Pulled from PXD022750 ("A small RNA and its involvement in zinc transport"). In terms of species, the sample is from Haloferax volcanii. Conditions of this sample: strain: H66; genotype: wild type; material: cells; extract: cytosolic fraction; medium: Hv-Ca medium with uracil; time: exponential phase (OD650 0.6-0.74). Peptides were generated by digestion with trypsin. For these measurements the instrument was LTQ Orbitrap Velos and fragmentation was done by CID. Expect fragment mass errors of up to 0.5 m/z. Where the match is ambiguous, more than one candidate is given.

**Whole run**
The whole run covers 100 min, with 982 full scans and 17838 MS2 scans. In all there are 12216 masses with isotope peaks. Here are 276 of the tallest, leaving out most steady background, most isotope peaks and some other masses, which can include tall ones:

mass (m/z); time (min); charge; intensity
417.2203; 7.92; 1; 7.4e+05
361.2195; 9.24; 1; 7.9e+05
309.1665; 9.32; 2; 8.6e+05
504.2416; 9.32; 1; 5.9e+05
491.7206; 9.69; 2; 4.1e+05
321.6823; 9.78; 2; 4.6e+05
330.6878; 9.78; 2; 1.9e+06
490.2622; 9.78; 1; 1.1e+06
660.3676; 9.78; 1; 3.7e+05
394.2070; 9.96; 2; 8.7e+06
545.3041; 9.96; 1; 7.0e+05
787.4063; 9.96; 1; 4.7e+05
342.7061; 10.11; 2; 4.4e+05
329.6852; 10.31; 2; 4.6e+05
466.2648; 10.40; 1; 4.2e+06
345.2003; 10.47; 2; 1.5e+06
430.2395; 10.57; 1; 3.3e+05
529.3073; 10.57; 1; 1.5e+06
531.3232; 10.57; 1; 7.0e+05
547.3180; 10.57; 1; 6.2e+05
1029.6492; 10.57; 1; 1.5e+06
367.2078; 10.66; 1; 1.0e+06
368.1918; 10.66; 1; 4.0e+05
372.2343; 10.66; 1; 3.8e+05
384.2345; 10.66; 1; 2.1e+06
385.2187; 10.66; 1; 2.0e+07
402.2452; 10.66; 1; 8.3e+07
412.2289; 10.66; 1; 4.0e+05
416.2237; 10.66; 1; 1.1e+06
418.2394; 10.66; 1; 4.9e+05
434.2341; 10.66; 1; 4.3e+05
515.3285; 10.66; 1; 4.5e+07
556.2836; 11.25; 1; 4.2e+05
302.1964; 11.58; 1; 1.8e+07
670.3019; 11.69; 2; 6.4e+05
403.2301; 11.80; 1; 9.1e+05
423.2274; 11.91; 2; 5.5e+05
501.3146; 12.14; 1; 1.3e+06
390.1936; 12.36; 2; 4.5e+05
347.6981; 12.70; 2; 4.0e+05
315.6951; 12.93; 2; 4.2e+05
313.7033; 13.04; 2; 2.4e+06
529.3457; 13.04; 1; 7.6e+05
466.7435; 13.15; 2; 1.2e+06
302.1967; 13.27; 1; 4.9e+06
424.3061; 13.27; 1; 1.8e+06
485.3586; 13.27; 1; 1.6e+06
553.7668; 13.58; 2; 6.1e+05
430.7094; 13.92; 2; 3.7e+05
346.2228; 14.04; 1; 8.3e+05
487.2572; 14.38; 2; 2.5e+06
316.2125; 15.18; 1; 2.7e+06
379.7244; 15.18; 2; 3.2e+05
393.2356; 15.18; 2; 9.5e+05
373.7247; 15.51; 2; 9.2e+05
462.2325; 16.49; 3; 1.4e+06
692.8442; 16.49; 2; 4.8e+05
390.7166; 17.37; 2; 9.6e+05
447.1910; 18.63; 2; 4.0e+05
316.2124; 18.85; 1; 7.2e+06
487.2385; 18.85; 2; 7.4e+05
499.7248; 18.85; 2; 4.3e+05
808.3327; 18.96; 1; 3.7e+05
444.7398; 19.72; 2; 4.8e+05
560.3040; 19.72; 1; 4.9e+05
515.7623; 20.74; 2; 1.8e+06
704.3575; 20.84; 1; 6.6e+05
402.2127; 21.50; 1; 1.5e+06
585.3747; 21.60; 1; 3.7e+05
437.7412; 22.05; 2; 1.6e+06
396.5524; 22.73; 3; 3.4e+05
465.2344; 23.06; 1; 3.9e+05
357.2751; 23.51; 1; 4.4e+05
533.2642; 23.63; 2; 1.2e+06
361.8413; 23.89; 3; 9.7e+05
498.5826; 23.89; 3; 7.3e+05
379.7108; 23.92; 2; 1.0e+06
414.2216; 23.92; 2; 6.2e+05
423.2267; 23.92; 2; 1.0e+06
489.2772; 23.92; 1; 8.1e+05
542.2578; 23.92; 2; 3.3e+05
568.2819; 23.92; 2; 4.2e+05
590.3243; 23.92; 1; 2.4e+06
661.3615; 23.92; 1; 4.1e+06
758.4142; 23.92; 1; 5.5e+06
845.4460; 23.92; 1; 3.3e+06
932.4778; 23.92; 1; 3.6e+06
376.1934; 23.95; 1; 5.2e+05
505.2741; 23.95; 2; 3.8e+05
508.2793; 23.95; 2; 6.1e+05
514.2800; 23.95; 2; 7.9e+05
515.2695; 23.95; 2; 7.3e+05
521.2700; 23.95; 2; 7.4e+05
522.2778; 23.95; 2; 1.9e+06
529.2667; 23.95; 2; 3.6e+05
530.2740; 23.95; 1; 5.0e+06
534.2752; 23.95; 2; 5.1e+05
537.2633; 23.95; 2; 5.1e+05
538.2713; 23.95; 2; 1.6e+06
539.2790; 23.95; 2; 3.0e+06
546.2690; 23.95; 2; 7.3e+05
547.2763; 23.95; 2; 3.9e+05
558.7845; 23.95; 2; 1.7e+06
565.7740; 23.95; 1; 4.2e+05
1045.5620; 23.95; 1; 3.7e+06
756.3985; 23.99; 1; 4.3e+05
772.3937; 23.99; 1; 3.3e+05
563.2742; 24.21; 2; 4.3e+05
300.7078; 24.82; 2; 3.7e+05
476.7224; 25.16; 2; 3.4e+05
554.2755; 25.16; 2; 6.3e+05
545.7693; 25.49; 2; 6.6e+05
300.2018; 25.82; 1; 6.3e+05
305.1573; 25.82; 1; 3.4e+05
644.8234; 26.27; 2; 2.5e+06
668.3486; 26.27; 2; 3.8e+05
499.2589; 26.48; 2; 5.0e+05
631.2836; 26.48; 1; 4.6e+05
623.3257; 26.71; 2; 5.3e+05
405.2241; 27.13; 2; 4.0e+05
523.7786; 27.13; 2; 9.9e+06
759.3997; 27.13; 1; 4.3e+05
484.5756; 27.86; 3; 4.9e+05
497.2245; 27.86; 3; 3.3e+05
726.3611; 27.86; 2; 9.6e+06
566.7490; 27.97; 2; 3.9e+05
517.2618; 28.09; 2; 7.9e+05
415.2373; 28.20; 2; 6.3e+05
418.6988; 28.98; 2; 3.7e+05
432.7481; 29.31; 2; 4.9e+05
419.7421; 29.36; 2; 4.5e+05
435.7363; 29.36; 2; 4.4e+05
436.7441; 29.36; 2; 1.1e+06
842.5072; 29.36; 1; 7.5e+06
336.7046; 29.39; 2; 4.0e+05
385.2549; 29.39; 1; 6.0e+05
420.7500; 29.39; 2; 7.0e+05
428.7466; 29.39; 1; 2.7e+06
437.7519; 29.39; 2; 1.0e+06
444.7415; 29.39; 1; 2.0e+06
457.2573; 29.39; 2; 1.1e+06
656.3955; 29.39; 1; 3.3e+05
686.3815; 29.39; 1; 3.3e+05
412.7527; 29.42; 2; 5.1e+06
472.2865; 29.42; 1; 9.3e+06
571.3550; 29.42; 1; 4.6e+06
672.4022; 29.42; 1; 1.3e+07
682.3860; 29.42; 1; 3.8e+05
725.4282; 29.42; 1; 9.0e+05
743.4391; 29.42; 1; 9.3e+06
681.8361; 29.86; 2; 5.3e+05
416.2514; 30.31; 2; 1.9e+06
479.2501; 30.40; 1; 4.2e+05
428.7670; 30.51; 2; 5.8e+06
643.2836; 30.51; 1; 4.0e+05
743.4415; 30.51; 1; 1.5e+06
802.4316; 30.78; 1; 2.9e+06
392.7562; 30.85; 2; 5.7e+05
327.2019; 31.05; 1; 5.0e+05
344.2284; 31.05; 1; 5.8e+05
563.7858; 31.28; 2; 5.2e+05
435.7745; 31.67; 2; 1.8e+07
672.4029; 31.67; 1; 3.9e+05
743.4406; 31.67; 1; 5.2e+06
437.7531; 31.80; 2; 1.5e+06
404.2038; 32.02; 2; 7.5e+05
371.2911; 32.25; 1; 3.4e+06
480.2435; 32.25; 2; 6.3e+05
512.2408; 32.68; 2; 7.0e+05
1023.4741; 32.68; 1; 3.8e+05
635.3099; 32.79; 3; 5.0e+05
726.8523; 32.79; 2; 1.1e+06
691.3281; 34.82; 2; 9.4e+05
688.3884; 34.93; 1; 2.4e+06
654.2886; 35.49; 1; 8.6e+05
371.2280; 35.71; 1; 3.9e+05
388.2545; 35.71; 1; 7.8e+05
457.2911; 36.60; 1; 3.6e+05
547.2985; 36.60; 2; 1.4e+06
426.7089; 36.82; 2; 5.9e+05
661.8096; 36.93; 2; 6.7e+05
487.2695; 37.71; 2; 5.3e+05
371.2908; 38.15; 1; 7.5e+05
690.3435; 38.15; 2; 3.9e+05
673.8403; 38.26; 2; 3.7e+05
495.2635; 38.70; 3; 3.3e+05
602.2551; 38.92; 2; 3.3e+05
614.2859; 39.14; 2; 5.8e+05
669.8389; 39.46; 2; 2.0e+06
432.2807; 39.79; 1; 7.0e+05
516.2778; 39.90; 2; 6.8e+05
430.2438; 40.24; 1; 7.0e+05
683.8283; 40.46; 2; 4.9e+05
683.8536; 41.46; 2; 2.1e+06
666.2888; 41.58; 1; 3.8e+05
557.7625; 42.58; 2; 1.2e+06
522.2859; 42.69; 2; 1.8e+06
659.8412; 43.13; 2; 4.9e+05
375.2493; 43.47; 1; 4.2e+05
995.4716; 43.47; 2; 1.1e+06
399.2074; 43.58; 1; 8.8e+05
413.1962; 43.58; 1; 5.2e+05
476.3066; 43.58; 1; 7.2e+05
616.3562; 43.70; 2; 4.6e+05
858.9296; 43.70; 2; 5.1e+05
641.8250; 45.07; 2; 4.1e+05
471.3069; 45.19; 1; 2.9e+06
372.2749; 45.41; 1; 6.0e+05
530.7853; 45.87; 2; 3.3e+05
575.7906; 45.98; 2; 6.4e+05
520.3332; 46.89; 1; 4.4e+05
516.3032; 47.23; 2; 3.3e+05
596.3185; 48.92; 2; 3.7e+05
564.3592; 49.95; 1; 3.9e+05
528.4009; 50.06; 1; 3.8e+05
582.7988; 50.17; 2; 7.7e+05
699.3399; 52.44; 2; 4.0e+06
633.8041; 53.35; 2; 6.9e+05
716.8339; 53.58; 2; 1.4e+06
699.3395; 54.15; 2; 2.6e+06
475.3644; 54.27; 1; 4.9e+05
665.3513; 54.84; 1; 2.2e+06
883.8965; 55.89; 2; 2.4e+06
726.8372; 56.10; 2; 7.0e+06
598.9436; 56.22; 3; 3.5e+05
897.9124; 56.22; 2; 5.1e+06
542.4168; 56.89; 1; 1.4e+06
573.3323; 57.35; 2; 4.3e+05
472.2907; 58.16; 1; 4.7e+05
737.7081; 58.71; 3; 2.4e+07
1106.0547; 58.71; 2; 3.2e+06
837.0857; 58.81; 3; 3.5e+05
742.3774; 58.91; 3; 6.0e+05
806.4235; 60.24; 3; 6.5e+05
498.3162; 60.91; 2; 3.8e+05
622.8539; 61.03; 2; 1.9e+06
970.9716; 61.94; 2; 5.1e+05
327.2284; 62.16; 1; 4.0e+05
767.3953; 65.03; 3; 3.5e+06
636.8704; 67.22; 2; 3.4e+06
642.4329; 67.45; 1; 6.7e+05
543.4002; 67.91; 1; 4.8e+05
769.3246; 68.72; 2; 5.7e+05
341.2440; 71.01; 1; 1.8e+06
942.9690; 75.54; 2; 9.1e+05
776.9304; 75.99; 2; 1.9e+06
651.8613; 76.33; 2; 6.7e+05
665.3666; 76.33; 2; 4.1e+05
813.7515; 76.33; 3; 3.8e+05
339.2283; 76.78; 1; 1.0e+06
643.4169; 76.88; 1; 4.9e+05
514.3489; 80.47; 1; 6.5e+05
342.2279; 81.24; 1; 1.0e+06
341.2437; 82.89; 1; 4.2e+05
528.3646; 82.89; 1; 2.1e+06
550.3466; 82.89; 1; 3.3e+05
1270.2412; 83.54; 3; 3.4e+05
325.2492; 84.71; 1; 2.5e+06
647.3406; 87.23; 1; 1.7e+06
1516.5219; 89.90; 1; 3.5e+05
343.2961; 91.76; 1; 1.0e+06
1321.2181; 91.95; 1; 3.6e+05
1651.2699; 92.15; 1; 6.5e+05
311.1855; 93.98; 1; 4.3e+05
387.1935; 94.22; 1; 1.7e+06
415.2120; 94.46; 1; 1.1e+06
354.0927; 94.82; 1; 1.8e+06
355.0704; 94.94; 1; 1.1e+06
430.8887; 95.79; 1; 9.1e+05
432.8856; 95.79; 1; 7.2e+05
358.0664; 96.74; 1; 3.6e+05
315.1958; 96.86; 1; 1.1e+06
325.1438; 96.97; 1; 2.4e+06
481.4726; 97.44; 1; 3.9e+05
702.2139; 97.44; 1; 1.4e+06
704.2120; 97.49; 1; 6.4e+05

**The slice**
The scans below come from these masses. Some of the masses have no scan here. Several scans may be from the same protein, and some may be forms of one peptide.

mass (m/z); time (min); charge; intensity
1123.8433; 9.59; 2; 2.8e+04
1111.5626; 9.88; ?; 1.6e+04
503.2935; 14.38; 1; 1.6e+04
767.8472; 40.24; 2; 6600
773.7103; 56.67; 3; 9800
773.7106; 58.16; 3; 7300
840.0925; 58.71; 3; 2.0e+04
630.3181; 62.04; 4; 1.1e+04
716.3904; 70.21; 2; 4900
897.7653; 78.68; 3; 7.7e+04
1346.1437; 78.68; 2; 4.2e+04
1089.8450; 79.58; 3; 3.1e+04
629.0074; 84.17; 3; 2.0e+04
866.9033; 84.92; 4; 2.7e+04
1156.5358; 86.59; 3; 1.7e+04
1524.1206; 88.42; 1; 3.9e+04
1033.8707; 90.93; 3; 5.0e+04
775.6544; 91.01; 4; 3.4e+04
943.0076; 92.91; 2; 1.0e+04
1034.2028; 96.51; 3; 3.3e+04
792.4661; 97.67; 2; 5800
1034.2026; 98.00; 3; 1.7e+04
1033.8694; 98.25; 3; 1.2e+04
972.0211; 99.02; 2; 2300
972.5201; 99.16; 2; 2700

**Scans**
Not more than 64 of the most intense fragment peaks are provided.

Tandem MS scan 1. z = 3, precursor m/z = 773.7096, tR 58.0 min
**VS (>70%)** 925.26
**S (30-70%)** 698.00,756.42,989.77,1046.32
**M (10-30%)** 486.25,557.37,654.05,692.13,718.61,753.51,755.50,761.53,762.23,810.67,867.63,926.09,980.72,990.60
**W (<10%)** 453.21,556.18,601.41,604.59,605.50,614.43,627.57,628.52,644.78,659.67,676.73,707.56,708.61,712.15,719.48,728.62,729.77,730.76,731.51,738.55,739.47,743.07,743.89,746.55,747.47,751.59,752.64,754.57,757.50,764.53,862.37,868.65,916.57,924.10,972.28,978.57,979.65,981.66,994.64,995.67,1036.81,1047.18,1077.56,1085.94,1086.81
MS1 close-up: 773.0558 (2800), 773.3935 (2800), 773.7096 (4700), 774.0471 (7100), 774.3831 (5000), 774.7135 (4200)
Peptide call: EVLEDNAIEVTEDDRETLTK
Match confidence: 99%
Protein: Thermosome subunit 1 (cct1, O30561)
Interpreted peaks: y16^2 at 925.26; y17^2 at 989.77; y18^3 at 698.00; y18^2 at 1046.32; y15^2 at 867.63; y12^2 at 718.61; y14^2 at 810.67; y11^2 at 654.05; b19^2 or y19-18^2 at 1086.81; y10^2 at 604.59; y7 at 862.37; b4-18 at 453.21

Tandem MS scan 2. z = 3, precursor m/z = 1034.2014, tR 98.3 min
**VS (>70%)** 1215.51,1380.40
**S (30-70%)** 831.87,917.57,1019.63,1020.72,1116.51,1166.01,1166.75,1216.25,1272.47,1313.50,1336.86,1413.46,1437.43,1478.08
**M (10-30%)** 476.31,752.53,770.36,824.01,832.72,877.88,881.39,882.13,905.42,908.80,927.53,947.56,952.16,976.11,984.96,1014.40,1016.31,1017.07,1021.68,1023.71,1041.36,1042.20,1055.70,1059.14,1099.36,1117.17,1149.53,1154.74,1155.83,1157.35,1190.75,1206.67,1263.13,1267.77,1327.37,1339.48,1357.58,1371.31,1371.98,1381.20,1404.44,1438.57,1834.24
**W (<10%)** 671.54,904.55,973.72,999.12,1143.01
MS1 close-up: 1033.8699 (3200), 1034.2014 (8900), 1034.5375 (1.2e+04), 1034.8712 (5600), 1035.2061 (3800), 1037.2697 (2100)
Peptide call: DLLSELVVDAVLAVKDDDGIDTN(deam)NVSIEK
Match confidence: 50%
Next best: DLLSELVVDAVLAVKDDDGIDTNN(deam)VSIEK (15%)
Protein: Thermosome subunit 1 (cct1, O30561), if the peptide is right
Interpreted peaks, taking the likeliest candidate: y26^2 at 1380.40; y23^2 at 1215.51; b25^2 at 1313.50; y22^2 at 1166.01; y9 at 1020.72; y24^2 at 1272.47; y25^2 at 1336.86; y21^2 at 1116.51; b28^2 at 1478.08; y17^2 at 917.57; b27^2 at 1413.46; y26-18^2 at 1371.31; b20^2 at 1041.36; b27-18^2 at 1404.44; y20^2 at 1059.14; y8 at 905.42; b23^2 or y23-18^2 at 1206.67; b12 at 1267.77; y9 M+1 at 1021.68; y16^2 at 882.13; b19^2 at 984.96; y11 at 1190.75; y19^2 at 1023.71; b10 at 1055.70; b22^2 at 1149.53; y4 at 476.31; b7-18 at 752.53; b7 at 770.36; b11 at 1154.74

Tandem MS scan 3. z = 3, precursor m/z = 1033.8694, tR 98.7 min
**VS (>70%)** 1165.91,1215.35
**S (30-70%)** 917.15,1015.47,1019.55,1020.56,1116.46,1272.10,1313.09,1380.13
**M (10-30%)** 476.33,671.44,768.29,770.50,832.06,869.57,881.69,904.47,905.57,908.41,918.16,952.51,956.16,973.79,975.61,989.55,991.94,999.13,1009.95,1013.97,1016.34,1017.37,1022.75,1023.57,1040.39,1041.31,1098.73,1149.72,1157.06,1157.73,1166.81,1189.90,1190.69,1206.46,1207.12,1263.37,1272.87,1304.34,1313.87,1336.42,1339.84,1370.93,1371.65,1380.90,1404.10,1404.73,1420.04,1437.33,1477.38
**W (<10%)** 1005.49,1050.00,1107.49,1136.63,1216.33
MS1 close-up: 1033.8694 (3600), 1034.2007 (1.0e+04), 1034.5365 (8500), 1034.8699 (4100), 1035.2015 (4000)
Peptide call: DLLSELVVDAVLAVKDDDGIDTNNVSIEK
Match confidence: 99%
Protein: Thermosome subunit 1 (cct1, O30561)
Interpreted peaks: y23^2 at 1215.35; y22^2 at 1165.91; y26^2 at 1380.13; b25^2 at 1313.09; y17^2 at 917.15; y21^2 at 1116.46; y9 at 1019.55; y24^2 at 1272.10; y16^2 at 881.69; y12 at 1304.34; b20^2 at 1041.31; y25^2 at 1336.42; y19^2 at 1022.75; y18^2 at 973.79; b28^2 at 1477.38; b21^2 at 1098.73

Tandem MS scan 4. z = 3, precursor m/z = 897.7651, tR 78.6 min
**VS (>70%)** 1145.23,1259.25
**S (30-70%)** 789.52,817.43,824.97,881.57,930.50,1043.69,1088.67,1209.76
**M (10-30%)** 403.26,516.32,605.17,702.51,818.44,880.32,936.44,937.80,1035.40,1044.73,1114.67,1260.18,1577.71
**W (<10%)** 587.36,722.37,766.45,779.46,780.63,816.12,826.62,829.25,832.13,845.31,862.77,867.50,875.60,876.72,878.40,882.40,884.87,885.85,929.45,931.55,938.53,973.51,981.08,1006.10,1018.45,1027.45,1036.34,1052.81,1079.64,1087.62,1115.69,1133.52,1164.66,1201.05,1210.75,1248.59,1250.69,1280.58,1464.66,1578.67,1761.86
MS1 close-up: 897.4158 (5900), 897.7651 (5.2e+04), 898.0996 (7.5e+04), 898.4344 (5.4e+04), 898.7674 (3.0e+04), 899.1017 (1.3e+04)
Peptide call: VDENM(ox)PYAVEDANIAILDDALEVR
Match confidence: 99%
Protein: Thermosome subunit 1 (cct1, O30561)
Interpreted peaks: b23^2 at 1259.25; b21^2 at 1145.23; b14^2 at 789.52; b22^2 at 1209.76; y7 at 817.43; b16^2 at 881.57; b20^2 at 1088.67; b15^2 at 824.97; y8 at 930.50; y9 at 1043.69; y10 at 1114.67; y9 M+1 at 1044.73; b9 at 1035.40; b17^2 at 937.80; y3 at 403.26; y7 M+1 at 818.44; b8 at 936.44; b14 at 1577.71; b5 at 605.17; y6 at 702.51; y4 at 516.32; y10 M+1 at 1115.69; b13 at 1464.66; y8 M+1 at 931.55; b9 M+1 at 1036.34; y15^2 at 829.25; b15-18^2 at 816.12; y16^2 at 878.40; b9-17 at 1018.45; b14 M+1 at 1578.67; b20-18^2 at 1079.64; b10 at 1164.66; y5 at 587.36; b16 at 1761.86

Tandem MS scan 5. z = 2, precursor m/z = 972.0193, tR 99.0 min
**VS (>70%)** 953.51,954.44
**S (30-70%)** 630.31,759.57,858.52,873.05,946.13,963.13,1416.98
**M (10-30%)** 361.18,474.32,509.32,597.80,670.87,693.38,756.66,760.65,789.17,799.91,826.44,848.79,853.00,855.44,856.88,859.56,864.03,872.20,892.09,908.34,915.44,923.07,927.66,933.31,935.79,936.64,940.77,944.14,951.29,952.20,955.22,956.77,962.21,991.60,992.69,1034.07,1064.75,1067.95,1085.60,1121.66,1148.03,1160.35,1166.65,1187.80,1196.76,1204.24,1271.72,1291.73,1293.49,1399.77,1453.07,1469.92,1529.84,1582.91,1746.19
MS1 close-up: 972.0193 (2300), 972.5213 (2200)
Peptide call: VVGGTIDNSELVEGVIVDK
Match confidence: 99%
Protein: Thermosome subunit 1 (cct1, O30561)
Interpreted peaks: y13 at 1416.98; y17^2 at 873.05; y8 at 858.52; p-18^2 at 963.13; y6 at 630.31; y7 at 759.57; y4 at 474.32; b9-17 at 826.44; y3 at 361.18; y11 at 1187.80; b12-18 at 1166.65; b15 at 1469.92; b8 or y14-18^2 at 756.66; b16 at 1582.91; b11 at 1085.60; y13-17 at 1399.77; y14 at 1529.84; y8 M+1 at 859.56; y7 M+1 at 760.65; b6-18 at 509.32

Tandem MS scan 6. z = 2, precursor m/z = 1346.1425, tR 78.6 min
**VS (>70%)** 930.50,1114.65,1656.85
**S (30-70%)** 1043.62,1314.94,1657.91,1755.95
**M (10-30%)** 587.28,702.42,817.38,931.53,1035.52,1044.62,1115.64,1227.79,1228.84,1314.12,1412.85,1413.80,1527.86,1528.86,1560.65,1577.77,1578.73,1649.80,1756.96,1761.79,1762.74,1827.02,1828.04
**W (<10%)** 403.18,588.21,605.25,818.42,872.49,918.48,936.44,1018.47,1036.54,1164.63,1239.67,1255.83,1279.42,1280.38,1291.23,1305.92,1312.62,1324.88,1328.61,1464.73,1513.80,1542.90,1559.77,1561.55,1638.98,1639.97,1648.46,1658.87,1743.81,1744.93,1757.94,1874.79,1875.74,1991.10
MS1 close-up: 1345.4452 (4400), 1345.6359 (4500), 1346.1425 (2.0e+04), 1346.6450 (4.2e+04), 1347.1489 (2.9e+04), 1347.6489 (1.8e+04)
The same neutral mass as scan 4, in a different charge state and at about the same time. Shared peaks include that scan's b14, b16, y3, y6, y7, y8, y9 and y10.
Peptide call: VDENM(ox)PYAVEDANIAILDDALEVR
Match confidence: 99%
Protein: Thermosome subunit 1 (cct1, O30561)
Interpreted peaks: y10 at 1114.65; y8 at 930.50; y15 at 1656.85; y9 at 1043.62; y15 M+1 at 1657.91; y16 at 1755.95; y10 M+1 at 1115.64; y17 at 1827.02; y14 at 1527.86; y13 at 1412.85; y16 M+1 at 1756.96; y7 at 817.38; b14 M+1 at 1578.73; y6 at 702.42; b16 at 1761.79; y8 M+1 at 931.53; b14 at 1577.77; y14 M+1 at 1528.86; y17 M+1 at 1828.04; y11 at 1227.79; b16 M+1 at 1762.74; y11 M+1 at 1228.84; y13 M+1 at 1413.80; y9 M+1 at 1044.62; b9 at 1035.52; b5-18 at 587.28; b14-17 at 1560.65; b16-17 at 1744.93; b11 at 1279.42; b8 at 936.44; b17 M+1 at 1875.74; b14-18 at 1559.77; y15-17 at 1639.97; b9-17 at 1018.47; b16-18 at 1743.81; b17 at 1874.79; y7 M+1 at 818.42; b14-17 M+1 at 1561.55; y12-17 at 1324.88; b5 at 605.25; b10 at 1164.63; y15-18 at 1638.98; b9 M+1 at 1036.54; b13 at 1464.73; b8-18 at 918.48; y3 at 403.18; b11 M+1 at 1280.38

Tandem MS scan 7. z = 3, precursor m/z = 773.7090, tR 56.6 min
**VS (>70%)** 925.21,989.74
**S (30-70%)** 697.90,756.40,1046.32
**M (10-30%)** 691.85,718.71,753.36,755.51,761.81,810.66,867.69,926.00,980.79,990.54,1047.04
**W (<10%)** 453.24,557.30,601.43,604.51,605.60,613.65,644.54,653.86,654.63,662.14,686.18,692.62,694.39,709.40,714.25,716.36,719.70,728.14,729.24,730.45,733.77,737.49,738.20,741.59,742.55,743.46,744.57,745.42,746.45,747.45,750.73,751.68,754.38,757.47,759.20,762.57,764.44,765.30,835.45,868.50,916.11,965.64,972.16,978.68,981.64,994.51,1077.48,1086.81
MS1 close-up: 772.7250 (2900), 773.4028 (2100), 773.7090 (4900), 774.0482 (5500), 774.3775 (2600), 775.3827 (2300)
Same precursor as scan 1. Recurring here: scan 1's y12^2, y14^2, y15^2, y16^2, y17^2, y18^2 and y18^3.
Peptide call: EVLEDNAIEVTEDDRETLTK
Match confidence: 99%
Protein: Thermosome subunit 1 (cct1, O30561)
Interpreted peaks: y16^2 at 925.21; y17^2 at 989.74; y18^2 at 1046.32; y18^3 at 697.90; y15^2 at 867.69; y12^2 at 718.71; y14^2 at 810.66; b7-18 at 753.36; y19-18^2 or b19^2 at 1086.81; b4-18 at 453.24

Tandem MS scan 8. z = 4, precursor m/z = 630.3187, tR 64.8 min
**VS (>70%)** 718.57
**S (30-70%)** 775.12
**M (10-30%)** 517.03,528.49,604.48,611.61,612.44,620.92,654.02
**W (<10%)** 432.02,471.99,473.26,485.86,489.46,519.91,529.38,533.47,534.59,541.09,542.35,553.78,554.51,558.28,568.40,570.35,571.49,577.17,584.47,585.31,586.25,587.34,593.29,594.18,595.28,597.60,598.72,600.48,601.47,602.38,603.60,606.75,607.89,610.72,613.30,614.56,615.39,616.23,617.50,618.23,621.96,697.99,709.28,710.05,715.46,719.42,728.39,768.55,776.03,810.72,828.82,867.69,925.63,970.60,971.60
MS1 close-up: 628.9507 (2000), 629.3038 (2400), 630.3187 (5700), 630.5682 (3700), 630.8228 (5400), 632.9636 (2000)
Against scan 1, this peptide measures about 199.14 Da heavier. The peaks in common include that scan's y10^2, y11^2 and y12^2.
Peptide call: AKEVLEDNAIEVTEDDRETLTK
Match confidence: 99%
Protein: Thermosome subunit 1 (cct1, O30561)
Interpreted peaks: y12^2 at 718.57; y13^2 at 775.12; y11^2 at 654.02; y10^2 at 604.48; y13^3 at 517.03; b9 at 970.60; b9 M+1 at 971.60

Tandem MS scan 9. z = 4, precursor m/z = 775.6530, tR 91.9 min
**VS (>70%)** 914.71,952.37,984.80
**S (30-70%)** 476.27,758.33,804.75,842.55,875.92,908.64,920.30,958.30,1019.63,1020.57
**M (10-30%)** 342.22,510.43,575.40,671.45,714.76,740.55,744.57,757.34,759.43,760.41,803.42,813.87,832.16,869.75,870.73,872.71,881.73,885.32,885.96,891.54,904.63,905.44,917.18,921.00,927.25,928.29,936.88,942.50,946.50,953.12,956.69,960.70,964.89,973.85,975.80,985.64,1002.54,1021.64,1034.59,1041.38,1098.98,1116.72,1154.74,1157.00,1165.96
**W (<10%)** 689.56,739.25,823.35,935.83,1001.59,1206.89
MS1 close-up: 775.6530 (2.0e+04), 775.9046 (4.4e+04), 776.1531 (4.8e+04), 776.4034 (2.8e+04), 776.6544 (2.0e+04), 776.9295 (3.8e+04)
The same neutral mass as scan 3, in a different charge state, but 7 min earlier. The peaks in common include that scan's b20^2, b21^2, y9, y16^2, y17^2, y18^2 and y22^2.
Peptide call: DLLSELVVDAVLAVKDDDGIDTNNVSIEK
Match confidence: 99%
Protein: Thermosome subunit 1 (cct1, O30561)
Interpreted peaks: b19^2 or b9 at 984.80; y27^3 at 958.30; y26^3 at 920.30; y9 at 1019.63; y4 at 476.27; b20^2 at 1041.38; y17^2 at 917.18; y9-17 at 1002.54; y18^2 at 973.85; y8 at 904.63; y9^2 at 510.43; y7 at 803.42; b19-18^2 at 975.80; b21^2 at 1098.98; b8 at 869.75; y16^2 at 881.73; b6 at 671.45; y15^2 or b16-18^2 at 832.16; b11 at 1154.74; b3 at 342.22; y22^2 at 1165.96; y5 at 575.40; y6 at 689.56; y9-18 at 1001.59

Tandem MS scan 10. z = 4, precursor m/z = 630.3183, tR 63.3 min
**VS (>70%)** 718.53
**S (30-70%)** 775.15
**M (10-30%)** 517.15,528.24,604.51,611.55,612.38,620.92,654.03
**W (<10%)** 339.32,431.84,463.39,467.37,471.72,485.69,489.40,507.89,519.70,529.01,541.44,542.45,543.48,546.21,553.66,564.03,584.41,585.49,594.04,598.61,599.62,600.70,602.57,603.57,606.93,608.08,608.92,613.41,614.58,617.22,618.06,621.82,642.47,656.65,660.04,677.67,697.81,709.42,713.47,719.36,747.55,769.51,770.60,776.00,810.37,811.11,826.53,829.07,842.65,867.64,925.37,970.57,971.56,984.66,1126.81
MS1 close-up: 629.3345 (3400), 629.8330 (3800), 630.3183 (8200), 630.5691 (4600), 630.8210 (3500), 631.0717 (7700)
The same precursor as scan 8. Recurring here: that scan's b9, y10^2, y11^2, y12^2, y13^2 and y13^3.
Peptide call: AKEVLEDNAIEVTEDDRETLTK
Match confidence: 99%
Protein: Thermosome subunit 1 (cct1, O30561)
Interpreted peaks: y12^2 at 718.53; y13^2 at 775.15; y11^2 at 654.03; y10^2 at 604.51; y13^3 at 517.15; y12-18^2 at 709.42; b9 at 970.57; b11^2 at 606.93; b9 M+1 at 971.56; b5 at 541.44; y6 at 747.55

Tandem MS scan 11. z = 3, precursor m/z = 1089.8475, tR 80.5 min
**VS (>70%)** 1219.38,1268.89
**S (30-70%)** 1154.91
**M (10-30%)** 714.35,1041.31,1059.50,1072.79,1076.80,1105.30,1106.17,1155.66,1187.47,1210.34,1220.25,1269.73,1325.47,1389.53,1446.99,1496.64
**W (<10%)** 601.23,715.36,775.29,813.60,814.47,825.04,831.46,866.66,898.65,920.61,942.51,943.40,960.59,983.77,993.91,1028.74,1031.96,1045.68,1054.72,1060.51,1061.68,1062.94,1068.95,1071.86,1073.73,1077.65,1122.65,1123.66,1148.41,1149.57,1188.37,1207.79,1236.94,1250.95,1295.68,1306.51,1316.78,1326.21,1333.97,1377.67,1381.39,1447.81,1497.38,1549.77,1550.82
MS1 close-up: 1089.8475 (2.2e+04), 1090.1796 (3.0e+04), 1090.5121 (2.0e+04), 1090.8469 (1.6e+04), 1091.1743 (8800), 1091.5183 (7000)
Peptide call: EM(ox)VDQLVEVGADAVFVGDGIDDM(ox)AQHYLAK
Match confidence: 99%
Protein: Thermosome subunit 1 (cct1, O30561)
Interpreted peaks: y23^2 at 1219.38; y24^2 at 1268.89; y22^2 at 1154.91; b6-18 at 714.35; y25^2 at 1325.47; y21^2 at 1105.30; y23-18^2 or b23-18^2 at 1210.34; y27^2 at 1446.99; y20^2 at 1076.80; b9 at 1059.50; b11 at 1187.47; y28^2 at 1496.64; y26^2 at 1389.53; y14 at 1549.77; y12 at 1377.67; y16^2 at 898.65; y18^2 at 983.77; y15^2 at 825.04; b8-18 at 942.51; b5-18 at 601.23; b9 M+1 at 1060.51; y14 M+1 at 1550.82; b11 M+1 at 1188.37; b7 at 831.46

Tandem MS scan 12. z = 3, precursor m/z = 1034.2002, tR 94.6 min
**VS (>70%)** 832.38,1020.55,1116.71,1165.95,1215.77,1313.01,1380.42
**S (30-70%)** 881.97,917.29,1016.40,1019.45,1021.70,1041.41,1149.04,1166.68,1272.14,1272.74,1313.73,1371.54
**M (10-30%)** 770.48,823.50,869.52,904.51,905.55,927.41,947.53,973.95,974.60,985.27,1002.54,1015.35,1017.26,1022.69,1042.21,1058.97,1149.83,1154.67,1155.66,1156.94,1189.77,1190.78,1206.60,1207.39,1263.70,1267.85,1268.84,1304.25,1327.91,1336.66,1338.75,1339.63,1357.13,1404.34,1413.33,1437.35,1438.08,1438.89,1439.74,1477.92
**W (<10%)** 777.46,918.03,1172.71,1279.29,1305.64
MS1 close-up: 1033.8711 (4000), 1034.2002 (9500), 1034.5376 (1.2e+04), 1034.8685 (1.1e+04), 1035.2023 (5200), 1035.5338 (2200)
Compared with scan 3, this peptide measures about 0.99 Da heavier. The peaks in common include scan 3's y17^2, y18^2, y21^2, y22^2, y23^2, y24^2, y25^2 and y26^2.
Peptide call: DLLSELVVDAVLAVKDDDGIDTN(deam)NVSIEK
Match confidence: 60%
Next best: DLLSELVVDAVLAVKDDDGIDTNN(deam)VSIEK (25%)
Protein: Thermosome subunit 1 (cct1, O30561)
Interpreted peaks, taking the likeliest candidate: y22^2 at 1165.95; y21^2 at 1116.71; y26^2 at 1380.42; y9 at 1020.55; y23^2 at 1215.77; y15^2 at 832.38; b25^2 at 1313.01; y24^2 at 1272.14; y17^2 at 917.29; y16^2 at 881.97; b20^2 at 1041.41; y9 M+1 at 1021.70; b22^2 at 1149.04; b7 at 770.48; y18^2 at 973.95; b13 at 1338.75; y25^2 at 1336.66; b11 at 1154.67; b8 at 869.52; b27^2 at 1413.33; y20^2 at 1058.97; b12 at 1267.85; b28^2 at 1477.92; y9-18 at 1002.54; b13 M+1 at 1339.63; b12 M+1 at 1268.84; y12 at 1305.64

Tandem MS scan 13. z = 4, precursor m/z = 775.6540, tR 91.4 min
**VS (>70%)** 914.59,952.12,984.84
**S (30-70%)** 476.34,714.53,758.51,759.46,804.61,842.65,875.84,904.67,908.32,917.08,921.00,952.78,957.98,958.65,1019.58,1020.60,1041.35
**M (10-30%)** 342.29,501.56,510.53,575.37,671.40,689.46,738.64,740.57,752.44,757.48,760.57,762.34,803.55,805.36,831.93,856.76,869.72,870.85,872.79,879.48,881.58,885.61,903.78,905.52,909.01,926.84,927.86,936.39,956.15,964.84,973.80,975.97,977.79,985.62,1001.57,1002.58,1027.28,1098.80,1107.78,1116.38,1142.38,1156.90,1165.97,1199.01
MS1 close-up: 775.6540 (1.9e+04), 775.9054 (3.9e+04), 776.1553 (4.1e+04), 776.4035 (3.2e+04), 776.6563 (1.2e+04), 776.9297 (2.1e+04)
Same neutral mass as scan 3, at another charge, but 7 min earlier. Shared peaks include scan 3's b20^2, b21^2, y9, y16^2, y17^2, y18^2, y21^2 and y22^2.
Peptide call: DLLSELVVDAVLAVKDDDGIDTNNVSIEK
Match confidence: 99%
Protein: Thermosome subunit 1 (cct1, O30561)
Interpreted peaks: b19^2 or b9 at 984.84; y9 at 1019.58; y9 M+1 at 1020.60; y8 at 904.67; y4 at 476.34; b20^2 at 1041.35; y17^2 at 917.08; b8 at 869.72; y16^2 at 881.58; y9-18 at 1001.57; y6 at 689.46; y8 M+1 at 905.52; y18^2 at 973.80; y9^2 at 510.53; y7 at 803.55; b6 or y6-18 at 671.40; y22^2 at 1165.97; y9-18 M+1 at 1002.58; b21^2 at 1098.80; y5 at 575.37; b18^2 at 956.15; b3 at 342.29; y21^2 at 1116.38

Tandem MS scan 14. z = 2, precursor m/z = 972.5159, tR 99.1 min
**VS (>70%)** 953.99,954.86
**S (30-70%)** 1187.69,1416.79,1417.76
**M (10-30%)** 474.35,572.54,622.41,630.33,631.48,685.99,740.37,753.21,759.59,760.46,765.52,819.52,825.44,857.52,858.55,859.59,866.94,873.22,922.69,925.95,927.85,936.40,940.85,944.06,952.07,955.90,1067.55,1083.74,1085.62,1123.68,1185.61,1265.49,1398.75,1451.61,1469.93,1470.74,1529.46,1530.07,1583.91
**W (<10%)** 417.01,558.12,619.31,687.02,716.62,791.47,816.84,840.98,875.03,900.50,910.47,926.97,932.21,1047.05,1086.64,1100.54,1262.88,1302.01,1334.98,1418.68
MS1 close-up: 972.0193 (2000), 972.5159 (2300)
Peptide call: VVGGTIDNSELVEGVIVDK picked at isotope +1
Match confidence: 45%
Next best: VVGGTIDN(deam)SELVEGVIVDK (5%)
Protein: Thermosome subunit 1 (cct1, O30561), if the peptide is right
Interpreted peaks, taking the likeliest candidate: y13 at 1416.79; y11 at 1187.69; y13 M+1 at 1417.76; y8 at 858.55; y7 at 759.59; y4 at 474.35; y18^2 at 922.69; b9-18 at 825.44; b11 at 1085.62; y6 at 630.33; y13-18 at 1398.75; b15 at 1469.93; y7 M+1 at 760.46; b11-18 at 1067.55; y14^2 at 765.52; y17^2 at 873.22; b15 M+1 at 1470.74; b11 M+1 at 1086.64; y10 at 1100.54

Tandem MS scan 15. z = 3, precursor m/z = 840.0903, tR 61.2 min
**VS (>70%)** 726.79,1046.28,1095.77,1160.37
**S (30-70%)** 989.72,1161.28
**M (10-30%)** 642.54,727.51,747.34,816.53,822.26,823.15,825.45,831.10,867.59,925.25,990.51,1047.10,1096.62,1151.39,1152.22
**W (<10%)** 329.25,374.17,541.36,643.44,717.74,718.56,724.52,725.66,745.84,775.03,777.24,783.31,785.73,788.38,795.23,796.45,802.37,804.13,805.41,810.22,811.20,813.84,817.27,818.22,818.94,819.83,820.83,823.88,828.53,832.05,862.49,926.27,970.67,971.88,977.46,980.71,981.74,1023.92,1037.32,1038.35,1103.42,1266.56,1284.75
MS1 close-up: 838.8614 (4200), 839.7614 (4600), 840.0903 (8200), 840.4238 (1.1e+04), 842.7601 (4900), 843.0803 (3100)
Same neutral mass as scan 8, at another charge, but 4 min earlier. Recurring here: that scan's b9, y12^2 and y13^2.
Peptide call: AKEVLEDNAIEVTEDDRETLTK
Match confidence: 99%
Protein: Thermosome subunit 1 (cct1, O30561)
Interpreted peaks: y18^2 at 1046.28; y20^2 at 1160.37; y19^2 at 1095.77; y17^2 at 989.72; y16^2 at 925.25; y15^2 at 867.59; y20-18^2 or y20-17^2 at 1151.39; y21^3 at 816.53; y6 at 747.34; y14^2 at 810.22; y8 at 977.46; y12^2 at 718.56; y13^2 at 775.03; b5 at 541.36; y7 at 862.49; b9 at 970.67; b3 at 329.25

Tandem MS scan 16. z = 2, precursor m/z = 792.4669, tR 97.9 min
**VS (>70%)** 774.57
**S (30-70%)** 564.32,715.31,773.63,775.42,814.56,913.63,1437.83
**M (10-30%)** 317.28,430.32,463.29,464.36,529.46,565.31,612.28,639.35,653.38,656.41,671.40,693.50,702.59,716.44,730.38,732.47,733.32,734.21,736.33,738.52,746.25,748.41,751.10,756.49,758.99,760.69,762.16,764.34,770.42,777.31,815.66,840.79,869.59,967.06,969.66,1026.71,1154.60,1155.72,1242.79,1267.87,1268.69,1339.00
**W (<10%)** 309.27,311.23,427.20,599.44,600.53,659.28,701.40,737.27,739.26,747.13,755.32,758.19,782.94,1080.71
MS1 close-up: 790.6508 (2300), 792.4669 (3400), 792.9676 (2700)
Against scan 9, the neutral mass is about 1515.66 Da lighter. Shared peaks include scan 9's b6, b8 and b11.
Peptide call: DLLSELVVDAVLAVK
Match confidence: 99%
Protein: Thermosome subunit 1 (cct1, O30561)
Interpreted peaks: y8 at 814.56; y9 at 913.63; y7 at 715.31; b14 at 1437.83; b8 at 869.59; y10 at 1026.71; b11 at 1154.60; y4 at 430.32; y12 at 1242.79; b7 at 770.42; y8 M+1 at 815.66; y11 at 1155.72; b12 at 1267.87; b6-18 at 653.38; y5 at 529.46; b6 at 671.40; y7 M+1 at 716.44; y3 at 317.28; b12 M+1 at 1268.69

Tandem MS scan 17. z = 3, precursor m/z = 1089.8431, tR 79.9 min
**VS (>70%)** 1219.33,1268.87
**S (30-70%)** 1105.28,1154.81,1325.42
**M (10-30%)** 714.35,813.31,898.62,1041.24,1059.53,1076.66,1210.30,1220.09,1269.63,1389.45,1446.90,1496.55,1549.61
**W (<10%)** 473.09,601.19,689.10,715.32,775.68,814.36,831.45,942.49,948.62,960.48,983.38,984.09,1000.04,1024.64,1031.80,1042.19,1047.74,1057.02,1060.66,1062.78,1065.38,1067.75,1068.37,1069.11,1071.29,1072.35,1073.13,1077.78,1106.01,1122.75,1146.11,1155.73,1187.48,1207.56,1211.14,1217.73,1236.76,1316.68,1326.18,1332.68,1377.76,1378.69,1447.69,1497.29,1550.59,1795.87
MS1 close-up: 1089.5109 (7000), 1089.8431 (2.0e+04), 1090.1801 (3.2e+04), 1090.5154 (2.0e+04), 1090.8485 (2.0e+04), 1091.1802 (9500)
The same precursor as scan 11. Shared peaks include that scan's y21^2, y22^2, y23^2, y24^2, y25^2, y26^2, y27^2 and y28^2.
Peptide call: EM(ox)VDQLVEVGADAVFVGDGIDDM(ox)AQHYLAK
Match confidence: 98%
Protein: Thermosome subunit 1 (cct1, O30561)
Interpreted peaks: y23^2 at 1219.33; y24^2 at 1268.87; y22^2 at 1154.81; y25^2 at 1325.42; y21^2 at 1105.28; y20^2 at 1076.66; b6-18 at 714.35; y23-18^2 at 1210.30; y28^2 at 1496.55; y27^2 at 1446.90; b9 at 1059.53; y16^2 at 898.62; y19^2 at 1041.24; y26^2 at 1389.45; y14 at 1549.61; y12 at 1377.76; b5-18 at 601.19; b11 at 1187.48; b9 M+1 at 1060.66; b7 at 831.45; b8-18 at 942.49; y14 M+1 at 1550.59; y12 M+1 at 1378.69; y10 at 1207.56; y18^2 at 983.38; b4-18 at 473.09; y16 at 1795.87

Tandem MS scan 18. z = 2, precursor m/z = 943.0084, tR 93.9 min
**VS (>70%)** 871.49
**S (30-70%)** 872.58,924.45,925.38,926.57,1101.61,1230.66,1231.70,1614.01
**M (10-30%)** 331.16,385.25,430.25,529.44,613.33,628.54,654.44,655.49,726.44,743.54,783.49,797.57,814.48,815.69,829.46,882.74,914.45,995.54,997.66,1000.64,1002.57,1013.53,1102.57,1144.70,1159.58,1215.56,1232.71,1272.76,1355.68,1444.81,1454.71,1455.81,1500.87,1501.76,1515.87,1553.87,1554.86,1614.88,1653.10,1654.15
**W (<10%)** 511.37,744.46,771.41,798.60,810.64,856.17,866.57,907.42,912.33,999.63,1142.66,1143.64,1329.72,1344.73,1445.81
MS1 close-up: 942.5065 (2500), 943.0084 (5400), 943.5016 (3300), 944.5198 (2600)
Peptide call: EQLAVEAFAEALDIIPR
Match confidence: 99%
Protein: Thermosome subunit 1 (cct1, O30561)
Interpreted peaks: b8-17 at 871.49; b8-17 M+1 at 872.58; b15 at 1614.01; y8 at 926.57; y5 at 613.33; b14 at 1500.87; y10 at 1144.70; y9 at 997.66; y15^2 at 814.48; b12 at 1272.76; y3 at 385.25; b15 M+1 at 1614.88; y7 at 797.57; b14 M+1 at 1501.76; b11 at 1159.58; y6 at 726.44; y12 at 1344.73; b11-17 at 1142.66; b11-17 M+1 at 1143.64

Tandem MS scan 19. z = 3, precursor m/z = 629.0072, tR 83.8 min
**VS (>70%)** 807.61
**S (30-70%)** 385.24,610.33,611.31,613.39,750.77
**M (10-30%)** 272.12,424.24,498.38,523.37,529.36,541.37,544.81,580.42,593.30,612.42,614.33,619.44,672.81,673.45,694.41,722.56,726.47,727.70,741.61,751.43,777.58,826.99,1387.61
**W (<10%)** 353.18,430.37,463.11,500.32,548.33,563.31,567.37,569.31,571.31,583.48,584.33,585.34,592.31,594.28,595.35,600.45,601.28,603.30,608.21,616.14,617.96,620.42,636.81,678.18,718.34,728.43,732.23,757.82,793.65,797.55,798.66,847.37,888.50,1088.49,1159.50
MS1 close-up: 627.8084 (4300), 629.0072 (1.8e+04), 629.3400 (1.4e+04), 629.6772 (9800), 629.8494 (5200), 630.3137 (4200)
Same neutral mass as scan 18, in a different charge state, but 10 min earlier. Shared peaks include that scan's b11, y3, y5, y6 and y7.
Peptide call: EQLAVEAFAEALDIIPR
Match confidence: 98%
Protein: Thermosome subunit 1 (cct1, O30561)
Interpreted peaks: b15^2 at 807.61; b14^2 at 750.77; y5 at 613.39; y3 at 385.24; y2 at 272.12; y6 at 726.47; y4 at 498.38; b11^2 at 580.42; b5 at 541.37; b5-18 at 523.37; b13^2 at 694.41; b10^2 at 544.81; y12^2 at 672.81; y13^2 at 722.56; y5 M+1 at 614.33; b4-18 at 424.24; b13 at 1387.61; b8 at 888.50; b15-18^2 at 798.66; y7 at 797.55; b3-18 at 353.18; y11^2 at 608.21; b11 at 1159.50; b11-18^2 at 571.31; y14^2 at 757.82; b10 at 1088.49; b12^2 at 636.81

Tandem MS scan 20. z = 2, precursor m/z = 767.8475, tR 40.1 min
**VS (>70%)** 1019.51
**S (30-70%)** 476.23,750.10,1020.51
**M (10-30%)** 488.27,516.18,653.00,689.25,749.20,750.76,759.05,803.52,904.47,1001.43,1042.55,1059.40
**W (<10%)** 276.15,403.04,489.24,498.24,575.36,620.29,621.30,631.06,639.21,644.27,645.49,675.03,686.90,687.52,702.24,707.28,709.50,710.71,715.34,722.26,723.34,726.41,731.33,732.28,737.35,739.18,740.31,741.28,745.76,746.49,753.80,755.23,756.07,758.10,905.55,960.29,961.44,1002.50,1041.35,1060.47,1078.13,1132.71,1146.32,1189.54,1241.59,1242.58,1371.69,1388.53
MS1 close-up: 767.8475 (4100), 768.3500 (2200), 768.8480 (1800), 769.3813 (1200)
Against scan 9, this peptide measures about 1564.90 Da lighter. Recurring here: scan 9's y4, y5, y6, y7, y8 and y9.
Peptide call: DDDGIDTNNVSIEK
Match confidence: 99%
Protein: Thermosome subunit 1 (cct1, O30561)
Interpreted peaks: y9 at 1019.51; y9 M+1 at 1020.51; y4 at 476.23; b5 at 516.18; b10 at 1059.40; y8 at 904.47; y12^2 at 653.00; p-18^2 at 759.05; a5 at 488.27; y7 at 803.52; y6 at 689.25; y9-18 at 1001.43; b5-18 at 498.24; b4 at 403.04; b10 M+1 at 1060.47; y5 at 575.36; b10-18 at 1041.35; y11 at 1189.54; b7 at 732.28; b9 at 960.29; y10 at 1132.71; b12-18 at 1241.59; y8 M+1 at 905.55; b13 at 1388.53; b11 at 1146.32; b13-17 at 1371.69; y2 at 276.15; b9 M+1 at 961.44

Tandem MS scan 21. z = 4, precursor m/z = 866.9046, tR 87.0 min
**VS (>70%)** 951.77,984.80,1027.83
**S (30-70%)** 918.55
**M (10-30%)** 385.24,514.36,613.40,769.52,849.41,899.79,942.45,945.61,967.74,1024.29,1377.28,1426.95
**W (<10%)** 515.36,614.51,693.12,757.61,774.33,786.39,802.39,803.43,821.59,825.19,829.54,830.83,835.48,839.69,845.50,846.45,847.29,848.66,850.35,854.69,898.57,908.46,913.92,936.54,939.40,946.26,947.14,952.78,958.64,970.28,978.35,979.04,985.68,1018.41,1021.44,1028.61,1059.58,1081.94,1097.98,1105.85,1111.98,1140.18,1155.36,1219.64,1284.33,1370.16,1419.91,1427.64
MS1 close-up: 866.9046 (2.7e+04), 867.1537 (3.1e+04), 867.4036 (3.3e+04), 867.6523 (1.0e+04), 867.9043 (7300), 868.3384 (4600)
Peptide call: SRHDGGEFAAGLDAYTGEVIDM(ox)EEEGVVEPLR
Match confidence: 99%
Protein: Thermosome subunit 1 (cct1, O30561)
Interpreted peaks: b28^3 at 984.80; b29^3 at 1027.83; b27^3 at 951.77; y5 at 613.40; y4 at 514.36; b27^2 at 1426.95; b20^2 at 1024.29; b19^2 at 967.74; b26^2 at 1377.28; y3 at 385.24; y7 at 769.52; y5 M+1 at 614.51; y8 at 898.57; y4 M+1 at 515.36; b24^2 at 1284.33

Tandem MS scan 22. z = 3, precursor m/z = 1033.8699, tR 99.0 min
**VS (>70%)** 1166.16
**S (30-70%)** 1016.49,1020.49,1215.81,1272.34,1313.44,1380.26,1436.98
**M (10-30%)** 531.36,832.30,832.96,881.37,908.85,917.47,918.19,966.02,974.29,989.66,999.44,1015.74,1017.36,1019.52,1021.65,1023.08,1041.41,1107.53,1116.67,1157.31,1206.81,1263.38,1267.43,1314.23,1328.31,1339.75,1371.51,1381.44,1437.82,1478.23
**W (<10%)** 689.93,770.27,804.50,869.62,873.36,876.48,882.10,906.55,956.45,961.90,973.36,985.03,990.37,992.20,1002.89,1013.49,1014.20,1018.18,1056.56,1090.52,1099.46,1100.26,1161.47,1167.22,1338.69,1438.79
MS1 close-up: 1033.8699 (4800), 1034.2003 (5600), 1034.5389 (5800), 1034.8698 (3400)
Same neutral mass as scan 13, at another charge, but 8 min later. Recurring here: that scan's b8, b20^2, y9, y16^2 and y18^2.
Peptide call: DLLSELVVDAVLAVKDDDGIDTNNVSIEK
Match confidence: 90%
Protein: Thermosome subunit 1 (cct1, O30561)
Interpreted peaks: b24^2 at 1263.38; b20^2 at 1041.41; y9 at 1019.52; y19^2 at 1023.08; y16^2 at 881.37; b8 at 869.62; b18^2 or a9 at 956.45; b7 at 770.27; y18^2 at 973.36; b13 at 1338.69

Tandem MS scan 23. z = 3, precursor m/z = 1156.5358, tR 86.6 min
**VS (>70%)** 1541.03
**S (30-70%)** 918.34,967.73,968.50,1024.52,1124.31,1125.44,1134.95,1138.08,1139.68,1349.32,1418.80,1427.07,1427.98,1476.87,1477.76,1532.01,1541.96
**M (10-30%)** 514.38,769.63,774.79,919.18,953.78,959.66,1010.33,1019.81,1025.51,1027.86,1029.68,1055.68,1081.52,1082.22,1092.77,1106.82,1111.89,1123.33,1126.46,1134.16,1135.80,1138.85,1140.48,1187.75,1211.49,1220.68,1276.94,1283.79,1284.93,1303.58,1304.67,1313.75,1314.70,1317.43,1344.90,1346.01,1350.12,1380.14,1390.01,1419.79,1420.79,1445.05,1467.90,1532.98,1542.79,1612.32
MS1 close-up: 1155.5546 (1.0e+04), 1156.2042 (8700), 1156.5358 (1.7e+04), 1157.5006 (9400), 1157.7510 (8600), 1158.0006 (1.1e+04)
Peptide call: SRHDGGEFAAGLDAYTGEVIDM(ox)EEEGVVEPLR picked at isotope +3
Match confidence: 90%
Protein: Thermosome subunit 1 (cct1, O30561)
Interpreted peaks: b29^2 at 1541.03; b18^2 at 918.34; y13 at 1532.01; b19^2 at 967.73; b27^2 at 1427.07; y12 at 1418.80; y7 at 769.63; y20^2 at 1134.16; y4 at 514.38; y12 M+1 at 1419.79; y11 at 1303.58; y13 M+1 at 1532.98; b21^2 at 1081.52; y9 or b29^3 at 1027.86; b15^2 at 774.79; b13 at 1313.75; y17^2 at 959.66

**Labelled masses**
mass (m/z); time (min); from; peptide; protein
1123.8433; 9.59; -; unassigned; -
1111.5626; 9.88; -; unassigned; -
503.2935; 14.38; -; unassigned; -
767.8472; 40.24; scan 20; DDDGIDTNNVSIEK; cct1
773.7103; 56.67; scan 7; EVLEDNAIEVTEDDRETLTK; cct1
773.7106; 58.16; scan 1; EVLEDNAIEVTEDDRETLTK; cct1
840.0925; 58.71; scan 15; AKEVLEDNAIEVTEDDRETLTK; cct1
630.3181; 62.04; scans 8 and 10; AKEVLEDNAIEVTEDDRETLTK; cct1
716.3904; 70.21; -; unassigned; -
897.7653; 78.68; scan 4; VDENM(ox)PYAVEDANIAILDDALEVR; cct1
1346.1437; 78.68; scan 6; VDENM(ox)PYAVEDANIAILDDALEVR; cct1
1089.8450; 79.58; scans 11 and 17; EM(ox)VDQLVEVGADAVFVGDGIDDM(ox)AQHYLAK; cct1
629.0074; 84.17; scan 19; EQLAVEAFAEALDIIPR; cct1
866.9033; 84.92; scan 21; SRHDGGEFAAGLDAYTGEVIDM(ox)EEEGVVEPLR; cct1
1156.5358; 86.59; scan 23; SRHDGGEFAAGLDAYTGEVIDM(ox)EEEGVVEPLR picked at isotope +3; cct1
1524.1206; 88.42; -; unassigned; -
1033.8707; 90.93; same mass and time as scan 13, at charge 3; DLLSELVVDAVLAVKDDDGIDTNNVSIEK; cct1
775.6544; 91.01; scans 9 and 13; DLLSELVVDAVLAVKDDDGIDTNNVSIEK; cct1
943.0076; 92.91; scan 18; EQLAVEAFAEALDIIPR; cct1
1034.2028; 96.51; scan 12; DLLSELVVDAVLAVKDDDGIDTN(deam)NVSIEK (site uncertain); cct1
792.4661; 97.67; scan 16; DLLSELVVDAVLAVK; cct1
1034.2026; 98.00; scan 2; DLLSELVVDAVLAVKDDDGIDTN(deam)NVSIEK (only a guess); cct1, if the peptide is right
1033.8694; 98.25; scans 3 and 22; DLLSELVVDAVLAVKDDDGIDTNNVSIEK; cct1
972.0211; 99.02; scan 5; VVGGTIDNSELVEGVIVDK; cct1
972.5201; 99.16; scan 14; VVGGTIDNSELVEGVIVDK picked at isotope +1 (only a guess); cct1, if the peptide is right

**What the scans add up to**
- Scans 1, 3, 4, 5, 6, 7, 8, 9, 10, 11, 12, 13, 15, 16, 17, 18, 19, 20, 21, 22 and 23: 10 peptides of Thermosome subunit 1 (cct1, O30561). These scans cover residues 137-158, 174-221, 224-247, 276-305, 431-447 and 466-497 of its 560 residues. Scans 2 and 14 may belong here too.